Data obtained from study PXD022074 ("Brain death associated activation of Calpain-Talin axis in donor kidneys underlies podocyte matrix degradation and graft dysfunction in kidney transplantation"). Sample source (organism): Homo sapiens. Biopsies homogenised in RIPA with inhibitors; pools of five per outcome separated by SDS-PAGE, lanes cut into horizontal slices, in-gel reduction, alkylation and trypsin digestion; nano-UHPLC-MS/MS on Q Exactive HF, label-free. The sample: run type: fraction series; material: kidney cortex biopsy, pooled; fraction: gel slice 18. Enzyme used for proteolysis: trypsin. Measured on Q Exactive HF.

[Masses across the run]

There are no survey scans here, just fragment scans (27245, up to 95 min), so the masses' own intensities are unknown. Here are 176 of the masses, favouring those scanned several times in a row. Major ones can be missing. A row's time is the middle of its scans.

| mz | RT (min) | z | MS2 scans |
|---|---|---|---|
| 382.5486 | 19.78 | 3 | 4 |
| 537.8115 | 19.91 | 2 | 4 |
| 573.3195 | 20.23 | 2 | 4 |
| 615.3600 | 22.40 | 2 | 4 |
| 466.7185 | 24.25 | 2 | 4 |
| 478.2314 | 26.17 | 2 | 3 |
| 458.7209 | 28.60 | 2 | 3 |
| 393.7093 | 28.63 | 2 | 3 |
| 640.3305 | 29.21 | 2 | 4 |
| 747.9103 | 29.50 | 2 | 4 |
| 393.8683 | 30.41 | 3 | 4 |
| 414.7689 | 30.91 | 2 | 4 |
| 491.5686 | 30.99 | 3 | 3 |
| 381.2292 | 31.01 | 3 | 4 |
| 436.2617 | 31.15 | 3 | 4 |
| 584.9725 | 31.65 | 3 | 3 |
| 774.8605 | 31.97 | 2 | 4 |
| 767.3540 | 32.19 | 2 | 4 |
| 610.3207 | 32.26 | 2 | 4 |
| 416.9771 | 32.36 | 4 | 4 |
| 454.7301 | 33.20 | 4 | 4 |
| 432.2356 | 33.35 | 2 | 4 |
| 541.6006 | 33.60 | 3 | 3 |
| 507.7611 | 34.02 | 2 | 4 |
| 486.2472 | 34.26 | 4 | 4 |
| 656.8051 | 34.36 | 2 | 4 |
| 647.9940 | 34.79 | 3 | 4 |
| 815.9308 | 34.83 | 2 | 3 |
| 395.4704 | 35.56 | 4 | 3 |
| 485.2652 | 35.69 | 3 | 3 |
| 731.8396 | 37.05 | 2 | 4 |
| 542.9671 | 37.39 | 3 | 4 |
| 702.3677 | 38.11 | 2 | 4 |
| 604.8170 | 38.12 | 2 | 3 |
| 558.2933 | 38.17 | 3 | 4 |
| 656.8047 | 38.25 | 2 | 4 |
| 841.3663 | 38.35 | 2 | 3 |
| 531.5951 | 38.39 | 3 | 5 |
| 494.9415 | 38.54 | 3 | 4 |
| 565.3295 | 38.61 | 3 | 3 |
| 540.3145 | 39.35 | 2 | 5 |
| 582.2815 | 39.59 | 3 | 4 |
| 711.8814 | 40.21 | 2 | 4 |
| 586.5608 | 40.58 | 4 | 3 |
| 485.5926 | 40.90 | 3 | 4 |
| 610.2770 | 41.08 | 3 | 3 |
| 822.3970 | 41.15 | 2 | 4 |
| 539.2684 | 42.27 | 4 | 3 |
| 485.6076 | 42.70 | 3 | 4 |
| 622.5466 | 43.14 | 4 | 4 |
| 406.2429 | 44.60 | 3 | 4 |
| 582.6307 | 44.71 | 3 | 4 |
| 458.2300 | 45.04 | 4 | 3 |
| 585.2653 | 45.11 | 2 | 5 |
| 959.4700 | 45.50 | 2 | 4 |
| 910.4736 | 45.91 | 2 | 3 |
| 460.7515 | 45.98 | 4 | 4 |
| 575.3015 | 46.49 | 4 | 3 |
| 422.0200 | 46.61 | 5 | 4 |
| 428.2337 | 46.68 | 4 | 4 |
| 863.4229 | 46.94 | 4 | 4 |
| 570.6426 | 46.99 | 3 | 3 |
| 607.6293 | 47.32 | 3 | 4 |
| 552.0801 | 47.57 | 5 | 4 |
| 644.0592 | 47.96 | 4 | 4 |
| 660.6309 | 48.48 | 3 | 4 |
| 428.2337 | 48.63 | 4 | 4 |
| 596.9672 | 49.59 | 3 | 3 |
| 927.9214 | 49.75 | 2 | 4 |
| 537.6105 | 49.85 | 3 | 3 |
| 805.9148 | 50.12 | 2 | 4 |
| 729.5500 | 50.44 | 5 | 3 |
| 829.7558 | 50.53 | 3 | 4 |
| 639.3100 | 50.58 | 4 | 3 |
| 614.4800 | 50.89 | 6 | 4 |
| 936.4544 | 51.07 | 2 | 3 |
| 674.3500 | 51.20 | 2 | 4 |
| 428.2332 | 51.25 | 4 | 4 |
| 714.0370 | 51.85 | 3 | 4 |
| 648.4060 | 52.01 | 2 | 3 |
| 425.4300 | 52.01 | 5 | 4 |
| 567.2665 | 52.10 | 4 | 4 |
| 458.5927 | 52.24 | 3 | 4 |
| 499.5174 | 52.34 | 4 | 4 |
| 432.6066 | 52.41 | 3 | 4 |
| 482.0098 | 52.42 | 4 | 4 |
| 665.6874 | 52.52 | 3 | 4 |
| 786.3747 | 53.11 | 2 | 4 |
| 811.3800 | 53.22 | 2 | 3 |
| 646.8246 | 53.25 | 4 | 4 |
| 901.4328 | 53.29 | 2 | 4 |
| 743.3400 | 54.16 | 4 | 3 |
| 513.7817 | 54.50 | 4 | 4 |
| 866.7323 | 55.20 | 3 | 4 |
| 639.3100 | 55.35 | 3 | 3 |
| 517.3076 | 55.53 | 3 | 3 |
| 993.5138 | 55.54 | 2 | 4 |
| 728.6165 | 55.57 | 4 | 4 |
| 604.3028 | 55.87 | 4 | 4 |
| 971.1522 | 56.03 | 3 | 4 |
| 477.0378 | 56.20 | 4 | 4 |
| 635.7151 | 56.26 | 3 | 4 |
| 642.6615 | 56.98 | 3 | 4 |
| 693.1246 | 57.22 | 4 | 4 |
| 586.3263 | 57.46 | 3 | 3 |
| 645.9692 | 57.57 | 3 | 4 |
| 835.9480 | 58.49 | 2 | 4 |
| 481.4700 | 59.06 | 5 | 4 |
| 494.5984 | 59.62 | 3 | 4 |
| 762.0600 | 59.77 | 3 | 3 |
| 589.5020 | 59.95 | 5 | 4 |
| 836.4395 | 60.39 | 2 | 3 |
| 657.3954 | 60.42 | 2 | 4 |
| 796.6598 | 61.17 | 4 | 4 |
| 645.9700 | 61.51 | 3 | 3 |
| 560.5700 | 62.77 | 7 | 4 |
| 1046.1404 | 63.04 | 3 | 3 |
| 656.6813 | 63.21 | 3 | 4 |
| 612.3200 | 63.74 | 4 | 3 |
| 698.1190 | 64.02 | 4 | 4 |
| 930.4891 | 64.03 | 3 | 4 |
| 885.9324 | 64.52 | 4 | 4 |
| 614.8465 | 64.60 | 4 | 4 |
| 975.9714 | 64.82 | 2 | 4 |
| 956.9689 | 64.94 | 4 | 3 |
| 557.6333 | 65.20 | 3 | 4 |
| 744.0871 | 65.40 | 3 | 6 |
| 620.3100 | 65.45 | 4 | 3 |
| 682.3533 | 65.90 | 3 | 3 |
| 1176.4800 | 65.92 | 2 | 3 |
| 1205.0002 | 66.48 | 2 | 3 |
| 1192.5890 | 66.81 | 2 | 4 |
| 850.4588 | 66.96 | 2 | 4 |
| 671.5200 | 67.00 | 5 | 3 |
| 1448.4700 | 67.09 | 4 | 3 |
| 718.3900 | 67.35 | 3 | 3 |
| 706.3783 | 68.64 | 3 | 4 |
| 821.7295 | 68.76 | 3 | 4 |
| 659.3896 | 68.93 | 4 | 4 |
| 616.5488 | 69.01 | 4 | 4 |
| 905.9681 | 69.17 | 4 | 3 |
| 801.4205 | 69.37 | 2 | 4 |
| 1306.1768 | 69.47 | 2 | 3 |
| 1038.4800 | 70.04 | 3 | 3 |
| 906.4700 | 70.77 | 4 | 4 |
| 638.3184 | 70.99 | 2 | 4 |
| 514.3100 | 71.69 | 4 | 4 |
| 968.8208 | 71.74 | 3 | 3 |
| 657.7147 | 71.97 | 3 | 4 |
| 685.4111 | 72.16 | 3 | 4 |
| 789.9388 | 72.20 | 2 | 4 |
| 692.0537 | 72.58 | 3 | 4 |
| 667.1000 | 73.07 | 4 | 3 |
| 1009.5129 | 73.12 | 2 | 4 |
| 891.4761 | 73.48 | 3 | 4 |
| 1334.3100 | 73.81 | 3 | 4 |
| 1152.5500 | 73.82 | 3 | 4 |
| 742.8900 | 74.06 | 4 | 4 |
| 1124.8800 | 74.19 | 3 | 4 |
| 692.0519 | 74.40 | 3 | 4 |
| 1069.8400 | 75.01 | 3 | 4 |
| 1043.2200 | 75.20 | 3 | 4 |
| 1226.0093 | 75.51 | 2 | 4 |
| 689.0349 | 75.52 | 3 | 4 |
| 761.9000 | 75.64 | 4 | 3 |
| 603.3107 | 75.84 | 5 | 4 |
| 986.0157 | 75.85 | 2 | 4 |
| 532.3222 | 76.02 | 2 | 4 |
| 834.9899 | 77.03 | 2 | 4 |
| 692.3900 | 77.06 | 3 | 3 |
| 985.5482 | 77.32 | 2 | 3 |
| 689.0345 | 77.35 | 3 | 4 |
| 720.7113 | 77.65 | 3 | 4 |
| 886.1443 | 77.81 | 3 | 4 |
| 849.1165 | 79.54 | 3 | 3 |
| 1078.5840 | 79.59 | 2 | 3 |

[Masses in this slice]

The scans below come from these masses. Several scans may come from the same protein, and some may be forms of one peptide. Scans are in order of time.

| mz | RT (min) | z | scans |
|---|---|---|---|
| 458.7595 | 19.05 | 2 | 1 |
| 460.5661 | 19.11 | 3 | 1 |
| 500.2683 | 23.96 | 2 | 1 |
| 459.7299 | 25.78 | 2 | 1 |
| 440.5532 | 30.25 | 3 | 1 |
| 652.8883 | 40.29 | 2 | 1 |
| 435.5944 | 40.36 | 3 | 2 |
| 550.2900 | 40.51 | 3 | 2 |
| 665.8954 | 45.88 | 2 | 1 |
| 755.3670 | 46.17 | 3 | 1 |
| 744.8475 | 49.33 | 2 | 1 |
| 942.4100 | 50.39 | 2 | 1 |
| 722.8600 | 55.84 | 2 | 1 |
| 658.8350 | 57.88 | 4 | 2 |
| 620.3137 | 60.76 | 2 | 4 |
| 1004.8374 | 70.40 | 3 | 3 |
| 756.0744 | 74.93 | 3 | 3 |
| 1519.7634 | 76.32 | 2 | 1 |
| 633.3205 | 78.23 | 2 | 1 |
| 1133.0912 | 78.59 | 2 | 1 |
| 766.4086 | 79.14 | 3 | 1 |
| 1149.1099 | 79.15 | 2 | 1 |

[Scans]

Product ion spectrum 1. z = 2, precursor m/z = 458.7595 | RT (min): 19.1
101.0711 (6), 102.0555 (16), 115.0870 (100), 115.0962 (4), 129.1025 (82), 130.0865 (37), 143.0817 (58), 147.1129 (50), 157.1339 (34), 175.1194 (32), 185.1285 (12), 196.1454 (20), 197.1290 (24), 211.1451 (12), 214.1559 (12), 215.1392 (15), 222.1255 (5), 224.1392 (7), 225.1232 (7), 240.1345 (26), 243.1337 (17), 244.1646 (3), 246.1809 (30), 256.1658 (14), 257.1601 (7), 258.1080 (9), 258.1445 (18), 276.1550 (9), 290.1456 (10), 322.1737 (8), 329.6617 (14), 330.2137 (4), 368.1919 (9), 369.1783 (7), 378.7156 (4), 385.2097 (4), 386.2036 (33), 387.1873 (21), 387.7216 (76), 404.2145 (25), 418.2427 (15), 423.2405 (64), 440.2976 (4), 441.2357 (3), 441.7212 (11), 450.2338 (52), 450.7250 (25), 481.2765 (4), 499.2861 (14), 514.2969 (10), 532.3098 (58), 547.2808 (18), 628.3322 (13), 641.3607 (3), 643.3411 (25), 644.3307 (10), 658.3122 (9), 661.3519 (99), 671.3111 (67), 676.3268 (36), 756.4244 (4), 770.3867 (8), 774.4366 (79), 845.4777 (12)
What it could be: {"AALEKQEK": "99%"}
From: Charged multivesicular body protein 2b (CHMP2B, Q9UQN3)
Assignments:
| m/z | ion |
|---|---|
| 101.0711 | Q immonium |
| 102.0555 | E immonium |
| 115.0870 | a2 |
| 129.1025 | y1-H2O |
| 130.0865 | y1-NH3 |
| 143.0817 | b2 |
| 147.1129 | y1 |
| 157.1339 | internal-AL-CO |
| 185.1285 | internal-AL |
| 215.1392 | internal-LE-CO |
| 225.1232 | internal-LE-H2O |
| 243.1337 | internal-LE |
| 256.1658 | b3 |
| 257.1601 | internal-KQ |
| 258.1080 | internal-QE |
| 258.1445 | y2-H2O |
| 276.1550 | y2 |
| 322.1737 | y5-H2O++ |
| 378.7156 | y6-H2O++ |
| 385.2097 | b4 |
| 386.2036 | y3-H2O |
| 387.1873 | y3-NH3 |
| 387.7216 | y6++ |
| 404.2145 | y3 |
| 423.2405 | y7++ |
| 499.2861 | internal-LEKQ |
| 514.2969 | y4-H2O |
| 532.3098 | y4 |
| 641.3607 | b6 |
| 643.3411 | y5-H2O |
| 644.3307 | y5-NH3 |
| 661.3519 | y5 |
| 756.4244 | y6-H2O |
| 774.4366 | y6 |
| 845.4777 | y7 |

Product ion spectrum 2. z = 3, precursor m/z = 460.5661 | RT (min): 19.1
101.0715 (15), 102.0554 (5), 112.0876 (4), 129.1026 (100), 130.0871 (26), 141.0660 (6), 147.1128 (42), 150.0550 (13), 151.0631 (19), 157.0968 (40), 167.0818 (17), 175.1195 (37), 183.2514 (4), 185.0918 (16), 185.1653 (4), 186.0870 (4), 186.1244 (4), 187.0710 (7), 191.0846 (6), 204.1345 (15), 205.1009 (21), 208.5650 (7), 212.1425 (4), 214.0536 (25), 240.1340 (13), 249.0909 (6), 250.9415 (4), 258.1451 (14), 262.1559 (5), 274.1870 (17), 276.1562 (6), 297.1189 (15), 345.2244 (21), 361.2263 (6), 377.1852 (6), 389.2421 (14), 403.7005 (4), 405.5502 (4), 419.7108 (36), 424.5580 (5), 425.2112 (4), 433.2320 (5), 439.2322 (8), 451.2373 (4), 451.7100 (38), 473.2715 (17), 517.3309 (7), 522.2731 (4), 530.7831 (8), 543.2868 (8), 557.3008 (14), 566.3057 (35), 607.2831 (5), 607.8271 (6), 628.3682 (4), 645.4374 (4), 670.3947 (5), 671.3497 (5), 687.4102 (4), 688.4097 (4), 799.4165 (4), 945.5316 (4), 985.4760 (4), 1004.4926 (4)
What it could be: {"TM(ox)ADGNEKKLEK": "99%"}
From: 14-3-3 protein eta (YWHAH, Q04917)
Assignments:
| m/z | ion |
|---|---|
| 102.0554 | E immonium |
| 129.1026 | y1-H2O |
| 130.0871 | y1-NH3 |
| 147.1128 | y1 |
| 185.0918 | b2-CH4SO |
| 249.0909 | b2 |
| 258.1451 | y2-H2O |
| 276.1562 | y2 |
| 389.2421 | y3 |
| 439.2322 | precursor-CH4SO+++ |
| 473.2715 | y8++ |
| 517.3309 | y4 |
| 522.2731 | y9-NH3++ |
| 530.7831 | y9++ |
| 557.3008 | y10-H2O++ |
| 566.3057 | y10++ |
| 645.4374 | y5 |
| 945.5316 | y8 |

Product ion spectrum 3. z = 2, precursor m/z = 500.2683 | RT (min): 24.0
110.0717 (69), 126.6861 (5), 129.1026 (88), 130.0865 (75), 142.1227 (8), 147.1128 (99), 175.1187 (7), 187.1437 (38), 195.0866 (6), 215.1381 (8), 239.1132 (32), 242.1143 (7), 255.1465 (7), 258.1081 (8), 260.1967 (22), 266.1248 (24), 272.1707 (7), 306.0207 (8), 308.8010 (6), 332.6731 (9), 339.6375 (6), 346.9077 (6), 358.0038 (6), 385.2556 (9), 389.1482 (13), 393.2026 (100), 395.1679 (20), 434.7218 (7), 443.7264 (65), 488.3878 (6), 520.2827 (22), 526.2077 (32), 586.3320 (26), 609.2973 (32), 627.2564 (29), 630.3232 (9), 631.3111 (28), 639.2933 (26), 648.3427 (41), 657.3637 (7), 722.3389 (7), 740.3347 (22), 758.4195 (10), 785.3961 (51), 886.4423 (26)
What it could be: {"ITHQEMIK": "99%"}
From: Methylthioribulose-1-phosphate dehydratase (APIP, Q96GX9)
Assignments:
| m/z | ion |
|---|---|
| 110.0717 | H immonium |
| 129.1026 | y1-H2O |
| 130.0865 | y1-NH3 |
| 147.1128 | y1 |
| 187.1437 | a2 |
| 215.1381 | b2 |
| 239.1132 | internal-TH |
| 258.1081 | internal-QE |
| 260.1967 | y2 |
| 266.1248 | internal-HQ |
| 389.1482 | internal-QEM |
| 393.2026 | y6++ |
| 395.1679 | internal-HQE |
| 434.7218 | y7-H2O++ |
| 443.7264 | y7++ |
| 520.2827 | y4 |
| 526.2077 | internal-HQEM |
| 609.2973 | b5 |
| 630.3232 | y5-H2O |
| 631.3111 | y5-NH3 |
| 648.3427 | y5 |
| 722.3389 | b6-H2O |
| 740.3347 | b6 |
| 785.3961 | y6 |
| 886.4423 | y7 |

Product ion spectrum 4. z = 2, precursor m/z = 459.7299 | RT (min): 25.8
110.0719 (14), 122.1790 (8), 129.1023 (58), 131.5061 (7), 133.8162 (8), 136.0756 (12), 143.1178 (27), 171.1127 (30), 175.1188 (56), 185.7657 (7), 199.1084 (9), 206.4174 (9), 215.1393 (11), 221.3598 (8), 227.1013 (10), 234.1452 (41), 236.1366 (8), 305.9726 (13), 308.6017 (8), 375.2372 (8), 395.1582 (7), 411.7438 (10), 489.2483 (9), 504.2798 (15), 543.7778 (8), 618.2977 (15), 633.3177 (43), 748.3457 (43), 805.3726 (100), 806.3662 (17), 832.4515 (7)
What it could be: {"LGLEDTDR": "45%"}
From: Isoform 3 of Synphilin-1 (SNCAIP, Q9Y6H5-3) (or a close relative), if the peptide is right
Assignments:
| m/z | ion |
|---|---|
| 143.1178 | a2 |
| 171.1127 | b2 |
| 175.1188 | y1 |
| 748.3457 | y6 |
| 805.3726 | y7 |

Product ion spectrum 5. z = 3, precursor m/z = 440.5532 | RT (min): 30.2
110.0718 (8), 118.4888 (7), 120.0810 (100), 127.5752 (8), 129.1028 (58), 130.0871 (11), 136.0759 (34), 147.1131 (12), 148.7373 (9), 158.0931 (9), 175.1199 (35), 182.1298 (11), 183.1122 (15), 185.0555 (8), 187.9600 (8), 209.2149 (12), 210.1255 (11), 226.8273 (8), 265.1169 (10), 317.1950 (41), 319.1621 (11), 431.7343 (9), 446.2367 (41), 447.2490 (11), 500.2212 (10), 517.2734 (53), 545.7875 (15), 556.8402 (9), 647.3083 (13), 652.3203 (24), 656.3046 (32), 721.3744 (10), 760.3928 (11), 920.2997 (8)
What it could be: {"DNNRVGFAEAAR": "99%"}
From: Cathepsin D (CTSD, P07339)
Assignments:
| m/z | ion |
|---|---|
| 120.0810 | F immonium |
| 158.0931 | y1-NH3 |
| 175.1199 | y1 |
| 317.1950 | y3 |
| 446.2367 | y4 |
| 500.2212 | b4 |
| 517.2734 | y5 |
| 545.7875 | y10++ |
| 647.3083 | y6-NH3 |
| 656.3046 | b6 |
| 721.3744 | y7 |

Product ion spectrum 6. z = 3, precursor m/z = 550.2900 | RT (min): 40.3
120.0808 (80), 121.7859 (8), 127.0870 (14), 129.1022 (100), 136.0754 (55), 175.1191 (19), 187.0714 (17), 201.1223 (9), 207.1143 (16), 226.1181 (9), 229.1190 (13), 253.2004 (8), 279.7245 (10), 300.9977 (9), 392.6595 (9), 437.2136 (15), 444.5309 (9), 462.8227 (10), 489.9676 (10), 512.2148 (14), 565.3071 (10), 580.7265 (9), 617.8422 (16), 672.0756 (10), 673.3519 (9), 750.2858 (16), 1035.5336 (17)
What it could be: {"GEVEAKVEELKFDR": "90%"}
From: Protein HTATIP2 (HTATIP2, Q9BUP3)
Assignments:
| m/z | ion |
|---|---|
| 120.0808 | F immonium |
| 175.1191 | y1 |
| 187.0714 | b2 |
| 437.2136 | y3 |
| 565.3071 | y4 |
| 617.8422 | y10++ |
| 673.3519 | y11-H2O++ |
| 1035.5336 | y8 |

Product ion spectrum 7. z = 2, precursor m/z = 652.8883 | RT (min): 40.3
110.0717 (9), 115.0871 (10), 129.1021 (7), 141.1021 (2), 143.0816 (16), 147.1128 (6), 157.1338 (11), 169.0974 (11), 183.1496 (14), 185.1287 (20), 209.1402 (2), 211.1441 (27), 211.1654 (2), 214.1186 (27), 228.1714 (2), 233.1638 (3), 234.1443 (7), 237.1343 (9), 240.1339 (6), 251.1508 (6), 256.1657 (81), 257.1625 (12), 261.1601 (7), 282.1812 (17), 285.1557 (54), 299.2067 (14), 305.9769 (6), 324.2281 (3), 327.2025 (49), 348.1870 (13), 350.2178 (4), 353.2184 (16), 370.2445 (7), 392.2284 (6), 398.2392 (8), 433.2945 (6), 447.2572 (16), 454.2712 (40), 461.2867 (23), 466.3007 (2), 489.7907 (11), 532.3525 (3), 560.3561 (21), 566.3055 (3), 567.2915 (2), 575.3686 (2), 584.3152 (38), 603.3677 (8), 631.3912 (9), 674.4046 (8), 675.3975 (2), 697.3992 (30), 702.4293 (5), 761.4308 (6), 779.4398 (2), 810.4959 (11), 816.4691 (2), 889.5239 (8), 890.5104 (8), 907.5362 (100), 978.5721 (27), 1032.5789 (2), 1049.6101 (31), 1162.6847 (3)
What it could be: {"AAIAAPILHVNSK": "99%"}
From: Glutathione hydrolase 5 proenzyme (GGT5, P36269)
Assignments:
| m/z | ion |
|---|---|
| 110.0717 | H immonium |
| 115.0871 | a2 |
| 129.1021 | y1-H2O |
| 141.1021 | internal-AP-CO |
| 143.0816 | b2 |
| 147.1128 | y1 |
| 157.1338 | internal-AI-CO |
| 169.0974 | internal-AP |
| 183.1496 | internal-PI-CO |
| 185.1287 | internal-AI |
| 209.1402 | internal-HV-CO |
| 211.1441 | internal-PI |
| 214.1186 | internal-VN |
| 228.1714 | a3 |
| 234.1443 | y2 |
| 237.1343 | internal-HV |
| 240.1339 | internal-AAP |
| 251.1508 | internal-LH |
| 256.1657 | b3 |
| 282.1812 | internal-API |
| 299.2067 | a4 |
| 324.2281 | internal-PIL |
| 327.2025 | b4 |
| 348.1870 | y3 |
| 350.2178 | internal-LHV |
| 353.2184 | internal-IAAP |
| 370.2445 | a5 |
| 398.2392 | b5 |
| 447.2572 | y4 |
| 454.2712 | y8++ |
| 461.2867 | internal-PILH |
| 489.7907 | y9++ |
| 560.3561 | internal-PILHV |
| 566.3055 | y5-H2O |
| 567.2915 | y5-NH3 |
| 584.3152 | y5 |
| 697.3992 | y6 |
| 889.5239 | y8-H2O |
| 890.5104 | y8-NH3 |
| 907.5362 | y8 |
| 978.5721 | y9 |
| 1032.5789 | y10-NH3 |
| 1049.6101 | y10 |
| 1162.6847 | y11 |

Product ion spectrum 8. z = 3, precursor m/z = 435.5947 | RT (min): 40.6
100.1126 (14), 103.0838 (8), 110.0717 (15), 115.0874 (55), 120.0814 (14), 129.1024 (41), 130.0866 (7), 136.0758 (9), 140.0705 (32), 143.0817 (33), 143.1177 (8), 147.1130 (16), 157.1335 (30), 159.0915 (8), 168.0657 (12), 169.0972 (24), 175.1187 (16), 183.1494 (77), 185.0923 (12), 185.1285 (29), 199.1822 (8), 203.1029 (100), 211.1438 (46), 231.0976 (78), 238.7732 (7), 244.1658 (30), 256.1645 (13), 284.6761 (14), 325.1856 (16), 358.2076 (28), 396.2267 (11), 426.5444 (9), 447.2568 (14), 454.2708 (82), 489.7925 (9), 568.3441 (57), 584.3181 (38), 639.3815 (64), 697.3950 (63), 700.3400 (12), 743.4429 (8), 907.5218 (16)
The same neutral mass as scan 7, in a different charge state and at about the same time. The peaks in common include that scan's b3, y1, y4, y5, y6, y8, y8++ and y9++.
What it could be: {"AAIAAPILHVNSK": "99%"}
From: Glutathione hydrolase 5 proenzyme (GGT5, P36269)
Assignments:
| m/z | ion |
|---|---|
| 110.0717 | H immonium |
| 115.0874 | a2 |
| 129.1024 | y1-H2O |
| 130.0866 | y1-NH3 |
| 143.0817 | b2 |
| 147.1130 | y1 |
| 256.1645 | b3 |
| 447.2568 | y4 |
| 454.2708 | y8++ |
| 489.7925 | y9++ |
| 584.3181 | y5 |
| 697.3950 | y6 |
| 907.5218 | y8 |

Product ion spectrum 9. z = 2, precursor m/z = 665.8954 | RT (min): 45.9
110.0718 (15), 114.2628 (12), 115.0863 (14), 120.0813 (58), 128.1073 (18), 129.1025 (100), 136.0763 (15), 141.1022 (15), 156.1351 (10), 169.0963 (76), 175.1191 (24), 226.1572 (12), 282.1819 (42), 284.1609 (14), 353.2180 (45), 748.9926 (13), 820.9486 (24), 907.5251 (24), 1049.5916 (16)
What it could be: {"(+26)-AAIAAPILHVNSK": "35%"}
From: Glutathione hydrolase 5 proenzyme (GGT5, P36269), if the peptide is right
Assignments:
| m/z | ion |
|---|---|
| 110.0718 | H immonium |
| 129.1025 | y1-H2O |
| 141.1022 | a2 |
| 169.0963 | b2 |
| 282.1819 | b3 |
| 353.2180 | b4 |
| 907.5251 | y8 |
| 1049.5916 | y10 |

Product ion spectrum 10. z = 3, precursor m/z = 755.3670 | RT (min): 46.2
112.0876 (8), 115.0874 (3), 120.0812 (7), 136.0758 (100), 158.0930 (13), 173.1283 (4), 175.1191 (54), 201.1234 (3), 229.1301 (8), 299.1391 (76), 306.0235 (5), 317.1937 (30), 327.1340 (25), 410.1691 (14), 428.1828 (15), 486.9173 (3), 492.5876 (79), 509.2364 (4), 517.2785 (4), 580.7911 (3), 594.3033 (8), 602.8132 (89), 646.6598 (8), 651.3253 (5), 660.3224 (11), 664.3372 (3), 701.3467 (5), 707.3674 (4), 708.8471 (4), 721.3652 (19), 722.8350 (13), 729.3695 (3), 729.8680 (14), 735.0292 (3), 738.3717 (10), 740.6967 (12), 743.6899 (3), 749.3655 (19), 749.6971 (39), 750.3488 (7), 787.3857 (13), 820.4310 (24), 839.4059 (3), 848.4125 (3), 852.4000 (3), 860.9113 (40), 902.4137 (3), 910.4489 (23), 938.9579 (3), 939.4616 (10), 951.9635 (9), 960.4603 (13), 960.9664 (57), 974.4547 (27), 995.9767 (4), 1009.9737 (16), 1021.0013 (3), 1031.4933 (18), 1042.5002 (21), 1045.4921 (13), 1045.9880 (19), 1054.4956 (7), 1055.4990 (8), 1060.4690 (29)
Compared with scan 5, the neutral mass is about 944.44 Da heavier. Recurring here: that scan's y1, y3, y5 and y7.
What it could be: {"YYTVFDRDNNRVGFAEAAR": "99%"}
From: Cathepsin D (CTSD, P07339)
Assignments:
| m/z | ion |
|---|---|
| 112.0876 | R-NH3 immonium |
| 120.0812 | F immonium |
| 136.0758 | Y immonium |
| 158.0930 | y1-NH3 |
| 173.1283 | internal-TV-CO |
| 175.1191 | y1 |
| 201.1234 | internal-TV |
| 229.1301 | y2-NH3 |
| 299.1391 | a2 |
| 317.1937 | y3 |
| 327.1340 | b2 |
| 410.1691 | b3-H2O |
| 428.1828 | b3 |
| 509.2364 | b4-H2O |
| 517.2785 | y5 |
| 594.3033 | y11-NH3++ |
| 602.8132 | y11++ |
| 646.6598 | y17+++ |
| 651.3253 | y12-H2O++ |
| 660.3224 | y12++ |
| 664.3372 | y6 |
| 721.3652 | y7 |
| 722.8350 | b11++ |
| 729.3695 | y13-H2O++ |
| 729.8680 | y13-NH3++ |
| 738.3717 | y13++ |
| 749.3655 | precursor-H2O+++ |
| 749.6971 | precursor-NH3+++ |
| 820.4310 | y8 |
| 860.9113 | y15-NH3++ |
| 910.4489 | y16-NH3++ |
| 960.9664 | y17-NH3++ |
| 974.4547 | b16++ |
| 1009.9737 | b17++ |
| 1042.5002 | y18-NH3++ |
| 1045.4921 | b18++ |
| 1045.9880 | b18++ isotope |
| 1060.4690 | b8 |

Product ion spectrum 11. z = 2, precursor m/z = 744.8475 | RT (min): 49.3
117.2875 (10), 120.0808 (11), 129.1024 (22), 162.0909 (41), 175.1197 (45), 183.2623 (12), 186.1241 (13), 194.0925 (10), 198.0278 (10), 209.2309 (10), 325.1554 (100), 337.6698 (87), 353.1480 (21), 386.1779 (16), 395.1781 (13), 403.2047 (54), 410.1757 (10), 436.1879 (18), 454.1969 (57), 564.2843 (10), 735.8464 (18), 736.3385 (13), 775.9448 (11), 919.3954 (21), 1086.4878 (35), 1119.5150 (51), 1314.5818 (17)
What it could be: {"(+26)-YYTVFDRDNNR": "85%"}
From: Cathepsin D (CTSD, P07339)
Assignments:
| m/z | ion |
|---|---|
| 120.0808 | F immonium |
| 162.0909 | a1 |
| 175.1197 | y1 |
| 325.1554 | a2 |
| 337.6698 | y5++ |
| 353.1480 | b2 |
| 386.1779 | y3-NH3 |
| 395.1781 | y6++ |
| 403.2047 | y3 |
| 436.1879 | b3-H2O |
| 454.1969 | b3 |
| 735.8464 | precursor-H2O++ |
| 736.3385 | precursor-NH3++ |
| 919.3954 | y7-NH3 |
| 1086.4878 | b8 |
| 1119.5150 | y9-NH3 |
| 1314.5818 | b10 |

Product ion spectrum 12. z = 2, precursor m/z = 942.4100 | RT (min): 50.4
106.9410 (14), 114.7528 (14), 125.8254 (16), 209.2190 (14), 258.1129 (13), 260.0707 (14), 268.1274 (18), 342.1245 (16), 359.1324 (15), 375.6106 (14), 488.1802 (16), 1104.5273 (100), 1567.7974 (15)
What it could be: {"(ac)-GC(cam)VEYEPNFSQEVQR": "40%"}
From: Glutathione hydrolase 5 proenzyme (GGT5, P36269), if the peptide is right
Assignments:
| m/z | ion |
|---|---|
| 260.0707 | b2 |
| 359.1324 | b3 |
| 488.1802 | b4 |
| 1104.5273 | y9 |

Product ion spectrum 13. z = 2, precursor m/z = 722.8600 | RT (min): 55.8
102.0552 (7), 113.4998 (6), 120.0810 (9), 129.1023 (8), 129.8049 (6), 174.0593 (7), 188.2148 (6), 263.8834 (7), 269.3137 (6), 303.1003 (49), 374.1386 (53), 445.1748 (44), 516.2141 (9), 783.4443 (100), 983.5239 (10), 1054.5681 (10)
What it could be: unidentified

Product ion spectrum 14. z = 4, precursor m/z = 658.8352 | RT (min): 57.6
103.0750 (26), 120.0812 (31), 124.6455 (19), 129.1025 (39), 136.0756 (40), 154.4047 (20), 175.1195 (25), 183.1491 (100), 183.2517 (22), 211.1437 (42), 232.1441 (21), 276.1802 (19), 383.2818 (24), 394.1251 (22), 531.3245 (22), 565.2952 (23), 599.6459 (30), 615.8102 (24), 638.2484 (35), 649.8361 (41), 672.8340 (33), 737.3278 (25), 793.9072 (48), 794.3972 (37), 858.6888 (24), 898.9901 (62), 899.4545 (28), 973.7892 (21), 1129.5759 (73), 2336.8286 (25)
What it could be: {"YDDMLVVPIIENTPEEKDLKDR": "90%"}
From: Methylthioribulose-1-phosphate dehydratase (APIP, Q96GX9)
Assignments:
| m/z | ion |
|---|---|
| 136.0756 | Y immonium |
| 175.1195 | y1 |
| 183.1491 | internal-PI-CO |
| 211.1437 | internal-PI |
| 394.1251 | b3 |
| 531.3245 | y4 |
| 565.2952 | y9++ |
| 599.6459 | y15+++ |
| 615.8102 | y10++ |
| 638.2484 | b5 |
| 672.8340 | y11++ |
| 737.3278 | b6 |
| 793.9072 | y13++ |
| 898.9901 | y15++ |
| 1129.5759 | y9 |

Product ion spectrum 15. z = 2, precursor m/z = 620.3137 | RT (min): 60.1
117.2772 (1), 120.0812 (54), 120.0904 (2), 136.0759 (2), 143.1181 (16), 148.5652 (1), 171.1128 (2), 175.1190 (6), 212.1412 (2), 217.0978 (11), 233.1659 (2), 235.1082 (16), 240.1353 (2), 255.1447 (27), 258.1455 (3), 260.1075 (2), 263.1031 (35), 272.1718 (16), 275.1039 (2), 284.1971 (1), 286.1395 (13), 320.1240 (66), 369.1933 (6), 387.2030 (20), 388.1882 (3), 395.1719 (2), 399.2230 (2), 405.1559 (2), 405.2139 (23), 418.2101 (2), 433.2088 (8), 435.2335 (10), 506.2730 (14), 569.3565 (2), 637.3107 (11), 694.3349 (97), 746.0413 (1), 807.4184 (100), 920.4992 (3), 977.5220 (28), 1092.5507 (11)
What it could be: {"FDGILGMAYPR": "99%"}
From: Cathepsin D (CTSD, P07339)
Assignments:
| m/z | ion |
|---|---|
| 120.0812 | F immonium |
| 136.0759 | Y immonium |
| 143.1181 | internal-GI-CO |
| 171.1128 | internal-GI |
| 175.1190 | y1 |
| 235.1082 | a2 |
| 255.1447 | y2-NH3 |
| 260.1075 | internal-GMA |
| 263.1031 | b2 |
| 272.1718 | y2 |
| 284.1971 | internal-GIL |
| 286.1395 | internal-DGI |
| 320.1240 | b3 |
| 399.2230 | internal-DGIL |
| 405.2139 | a4 |
| 418.2101 | y3-NH3 |
| 433.2088 | b4 |
| 435.2335 | y3 |
| 506.2730 | y4 |
| 637.3107 | y5 |
| 694.3349 | y6 |
| 807.4184 | y7 |
| 920.4992 | y8 |
| 977.5220 | y9 |
| 1092.5507 | y10 |

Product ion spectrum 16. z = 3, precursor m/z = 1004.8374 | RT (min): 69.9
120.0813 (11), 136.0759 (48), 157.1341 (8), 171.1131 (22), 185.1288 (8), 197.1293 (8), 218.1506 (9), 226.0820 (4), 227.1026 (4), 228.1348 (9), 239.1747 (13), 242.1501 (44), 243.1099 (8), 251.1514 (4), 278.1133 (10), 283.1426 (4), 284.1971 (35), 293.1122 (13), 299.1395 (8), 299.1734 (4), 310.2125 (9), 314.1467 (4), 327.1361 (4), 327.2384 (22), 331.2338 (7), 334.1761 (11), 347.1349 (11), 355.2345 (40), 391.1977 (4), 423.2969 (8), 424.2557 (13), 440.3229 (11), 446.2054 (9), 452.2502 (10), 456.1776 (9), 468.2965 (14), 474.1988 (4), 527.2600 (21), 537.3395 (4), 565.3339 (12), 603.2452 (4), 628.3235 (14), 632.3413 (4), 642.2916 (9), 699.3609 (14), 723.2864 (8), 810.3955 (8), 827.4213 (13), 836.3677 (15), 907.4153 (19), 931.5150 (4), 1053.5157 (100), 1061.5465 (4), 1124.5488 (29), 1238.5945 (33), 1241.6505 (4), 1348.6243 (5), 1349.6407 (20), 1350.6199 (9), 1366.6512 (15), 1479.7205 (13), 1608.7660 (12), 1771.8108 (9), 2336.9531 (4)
What it could be: {"LGLALNYSVFYYEIQNAPEQAC(cam)HLAK": "99%"}
From: 14-3-3 protein gamma (YWHAG, P61981)
Assignments:
| m/z | ion |
|---|---|
| 120.0813 | F immonium |
| 136.0759 | Y immonium |
| 157.1341 | internal-LA-CO |
| 171.1131 | b2 |
| 185.1288 | internal-LA |
| 218.1506 | y2 |
| 227.1026 | internal-PE |
| 228.1348 | internal-LN |
| 242.1501 | internal-IQ |
| 243.1099 | internal-QN |
| 251.1514 | internal-HL |
| 278.1133 | internal-NY |
| 283.1426 | internal-NAP |
| 284.1971 | b3 |
| 293.1122 | internal-YE |
| 299.1395 | internal-YY-CO |
| 299.1734 | internal-ALN |
| 314.1467 | internal-QNA |
| 327.1361 | internal-YY |
| 327.2384 | a4 |
| 331.2338 | y3 |
| 334.1761 | internal-SVF |
| 355.2345 | b4 |
| 391.1977 | internal-LNY |
| 456.1776 | internal-YYE |
| 468.2965 | y4 |
| 474.1988 | internal-FYY |
| 527.2600 | y9++ |
| 565.3339 | b6-NH3 |
| 603.2452 | internal-FYYE |
| 628.3235 | y5 |
| 699.3609 | y6 |
| 723.2864 | internal-PEQAC(cam)H |
| 810.3955 | y7-NH3 |
| 827.4213 | y7 |
| 931.5150 | b9 |
| 1053.5157 | y9 |
| 1124.5488 | y10 |
| 1238.5945 | y11 |
| 1241.6505 | b11 |
| 1349.6407 | y12-NH3 |
| 1366.6512 | y12 |
| 1479.7205 | y13 |
| 1608.7660 | y14 |

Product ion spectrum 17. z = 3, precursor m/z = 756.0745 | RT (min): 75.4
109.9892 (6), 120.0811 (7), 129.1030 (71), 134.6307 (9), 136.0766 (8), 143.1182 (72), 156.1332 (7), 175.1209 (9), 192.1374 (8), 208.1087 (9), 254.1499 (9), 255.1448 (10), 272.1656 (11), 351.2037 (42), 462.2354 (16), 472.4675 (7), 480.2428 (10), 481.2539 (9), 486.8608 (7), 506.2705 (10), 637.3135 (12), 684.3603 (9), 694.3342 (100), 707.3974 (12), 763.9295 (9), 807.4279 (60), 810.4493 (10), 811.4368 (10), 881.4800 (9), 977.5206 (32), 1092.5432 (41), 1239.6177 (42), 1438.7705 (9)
Against scan 15, this peptide measures about 1026.59 Da heavier. The peaks in common include scan 15's y1, y4, y5, y6, y7, y9 and y10.
What it could be: {"QPGITFIAAKFDGILGMAYPR": "99%"}
From: Cathepsin D (CTSD, P07339)
Assignments:
| m/z | ion |
|---|---|
| 120.0811 | F immonium |
| 136.0766 | Y immonium |
| 175.1209 | y1 |
| 208.1087 | b2-H2O |
| 255.1448 | a3 |
| 462.2354 | internal-AKFD |
| 480.2428 | b5-NH3 |
| 506.2705 | y4 |
| 637.3135 | y5 |
| 684.3603 | y12++ |
| 694.3342 | y6 |
| 807.4279 | y7 |
| 810.4493 | b8-H2O |
| 811.4368 | b8-NH3 |
| 881.4800 | b9-H2O |
| 977.5206 | y9 |
| 1092.5432 | y10 |
| 1239.6177 | y11 |
| 1438.7705 | y13 |

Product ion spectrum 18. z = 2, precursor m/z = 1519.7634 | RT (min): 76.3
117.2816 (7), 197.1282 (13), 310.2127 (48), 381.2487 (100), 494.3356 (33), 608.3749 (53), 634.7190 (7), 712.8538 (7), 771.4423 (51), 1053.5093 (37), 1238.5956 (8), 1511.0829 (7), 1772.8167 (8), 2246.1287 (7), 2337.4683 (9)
What it could be: {"(+26)-LGLALNYSVFYYEIQNAPEQAC(cam)HLAK": "40%"}
From: 14-3-3 protein gamma (YWHAG, P61981), if the peptide is right
Assignments:
| m/z | ion |
|---|---|
| 197.1282 | b2 |
| 310.2127 | b3 |
| 381.2487 | b4 |
| 494.3356 | b5 |
| 608.3749 | b6 |
| 771.4423 | b7 |
| 1053.5093 | y9 |
| 1238.5956 | y11 |

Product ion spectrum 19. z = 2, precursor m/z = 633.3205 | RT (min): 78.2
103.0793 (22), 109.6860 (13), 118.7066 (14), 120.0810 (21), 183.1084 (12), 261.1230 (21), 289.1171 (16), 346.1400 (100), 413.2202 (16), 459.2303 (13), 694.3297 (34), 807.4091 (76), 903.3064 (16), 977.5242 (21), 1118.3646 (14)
What it could be: {"(+26)-FDGILGMAYPR": "40%"}
From: Cathepsin D (CTSD, P07339), if the peptide is right
Assignments:
| m/z | ion |
|---|---|
| 120.0810 | F immonium |
| 261.1230 | a2 |
| 289.1171 | b2 |
| 346.1400 | b3 |
| 459.2303 | b4 |
| 694.3297 | y6 |
| 807.4091 | y7 |
| 977.5242 | y9 |

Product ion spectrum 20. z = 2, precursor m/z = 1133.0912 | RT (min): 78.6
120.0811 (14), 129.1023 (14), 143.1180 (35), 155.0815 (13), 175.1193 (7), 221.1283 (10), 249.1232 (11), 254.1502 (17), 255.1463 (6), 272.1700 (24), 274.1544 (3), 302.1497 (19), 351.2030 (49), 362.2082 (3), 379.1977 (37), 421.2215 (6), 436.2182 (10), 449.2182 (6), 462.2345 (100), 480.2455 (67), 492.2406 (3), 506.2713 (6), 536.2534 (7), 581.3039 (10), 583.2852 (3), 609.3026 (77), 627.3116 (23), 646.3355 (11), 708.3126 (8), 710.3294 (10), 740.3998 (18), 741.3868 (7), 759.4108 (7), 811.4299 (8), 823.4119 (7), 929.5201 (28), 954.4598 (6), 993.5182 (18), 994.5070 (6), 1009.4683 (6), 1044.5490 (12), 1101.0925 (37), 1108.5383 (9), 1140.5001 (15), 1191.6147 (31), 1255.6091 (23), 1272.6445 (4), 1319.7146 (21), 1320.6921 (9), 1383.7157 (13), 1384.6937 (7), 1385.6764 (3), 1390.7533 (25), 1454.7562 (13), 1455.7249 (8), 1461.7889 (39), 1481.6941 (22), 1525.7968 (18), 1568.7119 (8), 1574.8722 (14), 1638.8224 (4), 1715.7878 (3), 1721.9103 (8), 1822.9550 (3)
Against scan 15, this peptide measures about 1025.55 Da heavier. Shared peaks include that scan's y1, y2 and y4.
What it could be: {"(pyro)-QPGITFIAAKFDGILGM(ox)AYPR": "99%"}
From: Cathepsin D (CTSD, P07339)
Assignments:
| m/z | ion |
|---|---|
| 120.0811 | F immonium |
| 155.0815 | internal-PG |
| 175.1193 | y1 |
| 221.1283 | internal-TF-CO |
| 249.1232 | internal-TF |
| 255.1463 | y2-NH3 |
| 272.1700 | y2 |
| 351.2030 | a4 |
| 362.2082 | internal-ITF |
| 379.1977 | b4 |
| 462.2345 | b5-H2O |
| 480.2455 | b5 |
| 506.2713 | y4 |
| 609.3026 | b6-H2O |
| 627.3116 | b6 |
| 710.3294 | y6 |
| 740.3998 | b7 |
| 759.4108 | y7-CH4SO |
| 811.4299 | b8 |
| 823.4119 | y7 |
| 929.5201 | y9-CH4SO |
| 993.5182 | y9 |
| 1044.5490 | y10-CH4SO |
| 1101.0925 | precursor-CH4SO++ |
| 1108.5383 | y10 |
| 1191.6147 | y11-CH4SO |
| 1255.6091 | y11 |
| 1272.6445 | b12 |
| 1319.7146 | y12-CH4SO |
| 1383.7157 | y12 |
| 1390.7533 | y13-CH4SO |
| 1454.7562 | y13 |
| 1461.7889 | y14-CH4SO |
| 1525.7968 | y14 |
| 1574.8722 | y15-CH4SO |

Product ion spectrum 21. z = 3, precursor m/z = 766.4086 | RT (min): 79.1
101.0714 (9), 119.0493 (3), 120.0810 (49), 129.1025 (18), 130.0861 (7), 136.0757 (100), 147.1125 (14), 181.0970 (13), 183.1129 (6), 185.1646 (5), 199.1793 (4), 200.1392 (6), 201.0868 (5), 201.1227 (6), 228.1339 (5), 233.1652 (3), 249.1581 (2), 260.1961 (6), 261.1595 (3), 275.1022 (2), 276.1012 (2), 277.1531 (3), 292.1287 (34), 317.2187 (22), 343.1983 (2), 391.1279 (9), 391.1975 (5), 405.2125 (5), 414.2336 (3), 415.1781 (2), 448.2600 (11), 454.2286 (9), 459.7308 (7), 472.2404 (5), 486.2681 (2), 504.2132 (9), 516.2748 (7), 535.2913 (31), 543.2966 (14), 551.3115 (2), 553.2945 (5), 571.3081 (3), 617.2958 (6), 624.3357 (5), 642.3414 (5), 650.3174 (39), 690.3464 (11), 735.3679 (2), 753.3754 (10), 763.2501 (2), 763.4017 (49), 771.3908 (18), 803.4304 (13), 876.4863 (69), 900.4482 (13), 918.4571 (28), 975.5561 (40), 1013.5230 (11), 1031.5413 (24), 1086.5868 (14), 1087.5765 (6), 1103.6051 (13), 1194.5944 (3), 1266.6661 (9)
What it could be: {"EVKDVAEFLYQVLIDSMGLK": "99%"}
From: Signal recognition particle receptor subunit beta (SRPRB, Q9Y5M8)
Assignments:
| m/z | ion |
|---|---|
| 101.0714 | Q immonium |
| 120.0810 | F immonium |
| 129.1025 | y1-H2O |
| 130.0861 | y1-NH3 |
| 136.0757 | Y immonium |
| 147.1125 | y1 |
| 200.1392 | internal-QV-CO |
| 201.0868 | internal-AE |
| 201.1227 | a2 |
| 228.1339 | internal-QV |
| 233.1652 | internal-FL-CO |
| 260.1961 | y2 |
| 261.1595 | internal-FL |
| 276.1012 | internal-SMG |
| 277.1531 | b5-H2O++ |
| 292.1287 | internal-YQ |
| 317.2187 | y3 |
| 343.1983 | internal-VKD |
| 391.1279 | internal-DSMG |
| 391.1975 | internal-YQV |
| 405.2125 | internal-LYQ |
| 414.2336 | internal-KDVA |
| 448.2600 | y4 |
| 454.2286 | b4-H2O |
| 459.7308 | b8++ |
| 472.2404 | b4 |
| 516.2748 | b9++ |
| 535.2913 | y5 |
| 553.2945 | b5-H2O |
| 571.3081 | b5 |
| 624.3357 | b6-H2O |
| 642.3414 | b6 |
| 650.3174 | y6 |
| 753.3754 | b7-H2O |
| 763.4017 | y7 |
| 771.3908 | b7 |
| 876.4863 | y8 |
| 900.4482 | b8-H2O |
| 918.4571 | b8 |
| 975.5561 | y9 |
| 1013.5230 | b9-H2O |
| 1031.5413 | b9 |
| 1086.5868 | y10-NH3 |
| 1103.6051 | y10 |
| 1194.5944 | b10 |
| 1266.6661 | y11 |

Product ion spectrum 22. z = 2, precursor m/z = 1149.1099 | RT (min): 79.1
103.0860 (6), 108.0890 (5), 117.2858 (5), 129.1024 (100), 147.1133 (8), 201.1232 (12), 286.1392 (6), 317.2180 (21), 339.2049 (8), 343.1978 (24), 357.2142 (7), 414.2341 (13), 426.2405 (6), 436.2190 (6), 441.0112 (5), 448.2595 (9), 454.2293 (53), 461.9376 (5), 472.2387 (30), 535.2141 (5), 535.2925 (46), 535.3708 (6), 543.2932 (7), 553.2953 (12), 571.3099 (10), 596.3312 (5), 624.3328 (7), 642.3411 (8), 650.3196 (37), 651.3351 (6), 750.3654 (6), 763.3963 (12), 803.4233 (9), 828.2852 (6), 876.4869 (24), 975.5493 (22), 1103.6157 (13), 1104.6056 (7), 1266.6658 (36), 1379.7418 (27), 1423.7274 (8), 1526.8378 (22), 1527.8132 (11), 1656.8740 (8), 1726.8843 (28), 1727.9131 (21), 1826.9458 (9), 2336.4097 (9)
Same neutral mass as scan 21, in a different charge state and at about the same time. Shared peaks include scan 21's y4, y5, y6, y7, y8, y9, y10 and y11.
What it could be: {"EVKDVAEFLYQVLIDSMGLK": "99%"}
From: Signal recognition particle receptor subunit beta (SRPRB, Q9Y5M8)
Assignments:
| m/z | ion |
|---|---|
| 129.1024 | y1-H2O |
| 147.1133 | y1 |
| 201.1232 | a2 |
| 286.1392 | internal-DVA |
| 317.2180 | y3 |
| 339.2049 | b3-H2O |
| 343.1978 | internal-VKD |
| 357.2142 | b3 |
| 414.2341 | internal-KDVA |
| 448.2595 | y4 |
| 454.2293 | b4-H2O |
| 472.2387 | b4 |
| 535.2925 | y5 |
| 553.2953 | b5-H2O |
| 571.3099 | b5 |
| 624.3328 | b6-H2O |
| 642.3411 | b6 |
| 650.3196 | y6 |
| 763.3963 | y7 |
| 876.4869 | y8 |
| 975.5493 | y9 |
| 1103.6157 | y10 |
| 1266.6658 | y11 |
| 1379.7418 | y12 |
| 1526.8378 | y13 |

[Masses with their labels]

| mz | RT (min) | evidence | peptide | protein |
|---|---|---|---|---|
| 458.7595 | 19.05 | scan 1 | AALEKQEK | CHMP2B |
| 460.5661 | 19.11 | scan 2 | TM(ox)ADGNEKKLEK | YWHAH |
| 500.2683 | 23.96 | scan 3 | ITHQEMIK | APIP |
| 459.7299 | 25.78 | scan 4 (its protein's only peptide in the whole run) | LGLEDTDR (only a guess) | SNCAIP (or a close relative), if the peptide is right (rests on one peptide) |
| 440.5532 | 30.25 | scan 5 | DNNRVGFAEAAR | CTSD |
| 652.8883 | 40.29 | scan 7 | AAIAAPILHVNSK | GGT5 |
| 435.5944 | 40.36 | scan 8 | AAIAAPILHVNSK | GGT5 |
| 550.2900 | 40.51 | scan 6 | GEVEAKVEELKFDR | HTATIP2 |
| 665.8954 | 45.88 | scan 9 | (+26)-AAIAAPILHVNSK (only a guess) | GGT5, if the peptide is right |
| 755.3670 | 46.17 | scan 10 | YYTVFDRDNNRVGFAEAAR | CTSD |
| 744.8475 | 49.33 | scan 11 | (+26)-YYTVFDRDNNR | CTSD |
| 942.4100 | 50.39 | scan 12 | (ac)-GC(cam)VEYEPNFSQEVQR (only a guess) | GGT5, if the peptide is right |
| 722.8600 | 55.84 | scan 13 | unknown | - |
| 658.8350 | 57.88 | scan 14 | YDDMLVVPIIENTPEEKDLKDR | APIP |
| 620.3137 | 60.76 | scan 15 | FDGILGMAYPR | CTSD |
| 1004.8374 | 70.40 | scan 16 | LGLALNYSVFYYEIQNAPEQAC(cam)HLAK | YWHAG |
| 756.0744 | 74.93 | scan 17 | QPGITFIAAKFDGILGMAYPR | CTSD |
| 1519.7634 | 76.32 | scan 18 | (+26)-LGLALNYSVFYYEIQNAPEQAC(cam)HLAK (only a guess) | YWHAG, if the peptide is right |
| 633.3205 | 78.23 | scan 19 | (+26)-FDGILGMAYPR (only a guess) | CTSD, if the peptide is right |
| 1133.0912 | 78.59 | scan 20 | (pyro)-QPGITFIAAKFDGILGM(ox)AYPR | CTSD |
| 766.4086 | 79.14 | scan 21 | EVKDVAEFLYQVLIDSMGLK | SRPRB |
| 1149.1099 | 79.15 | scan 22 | EVKDVAEFLYQVLIDSMGLK | SRPRB |

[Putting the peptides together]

- Scans 3 and 14: 2 peptides of Methylthioribulose-1-phosphate dehydratase (APIP, Q96GX9). These scans cover residues 135-142 and 155-176 of its 242 residues.
- Scans 5, 10, 11, 15, 17 and 20: 5 peptides of Cathepsin D (CTSD, P07339). These scans cover residues 185-205 and 393-411 of its 412 residues. Scan 19 may belong here too.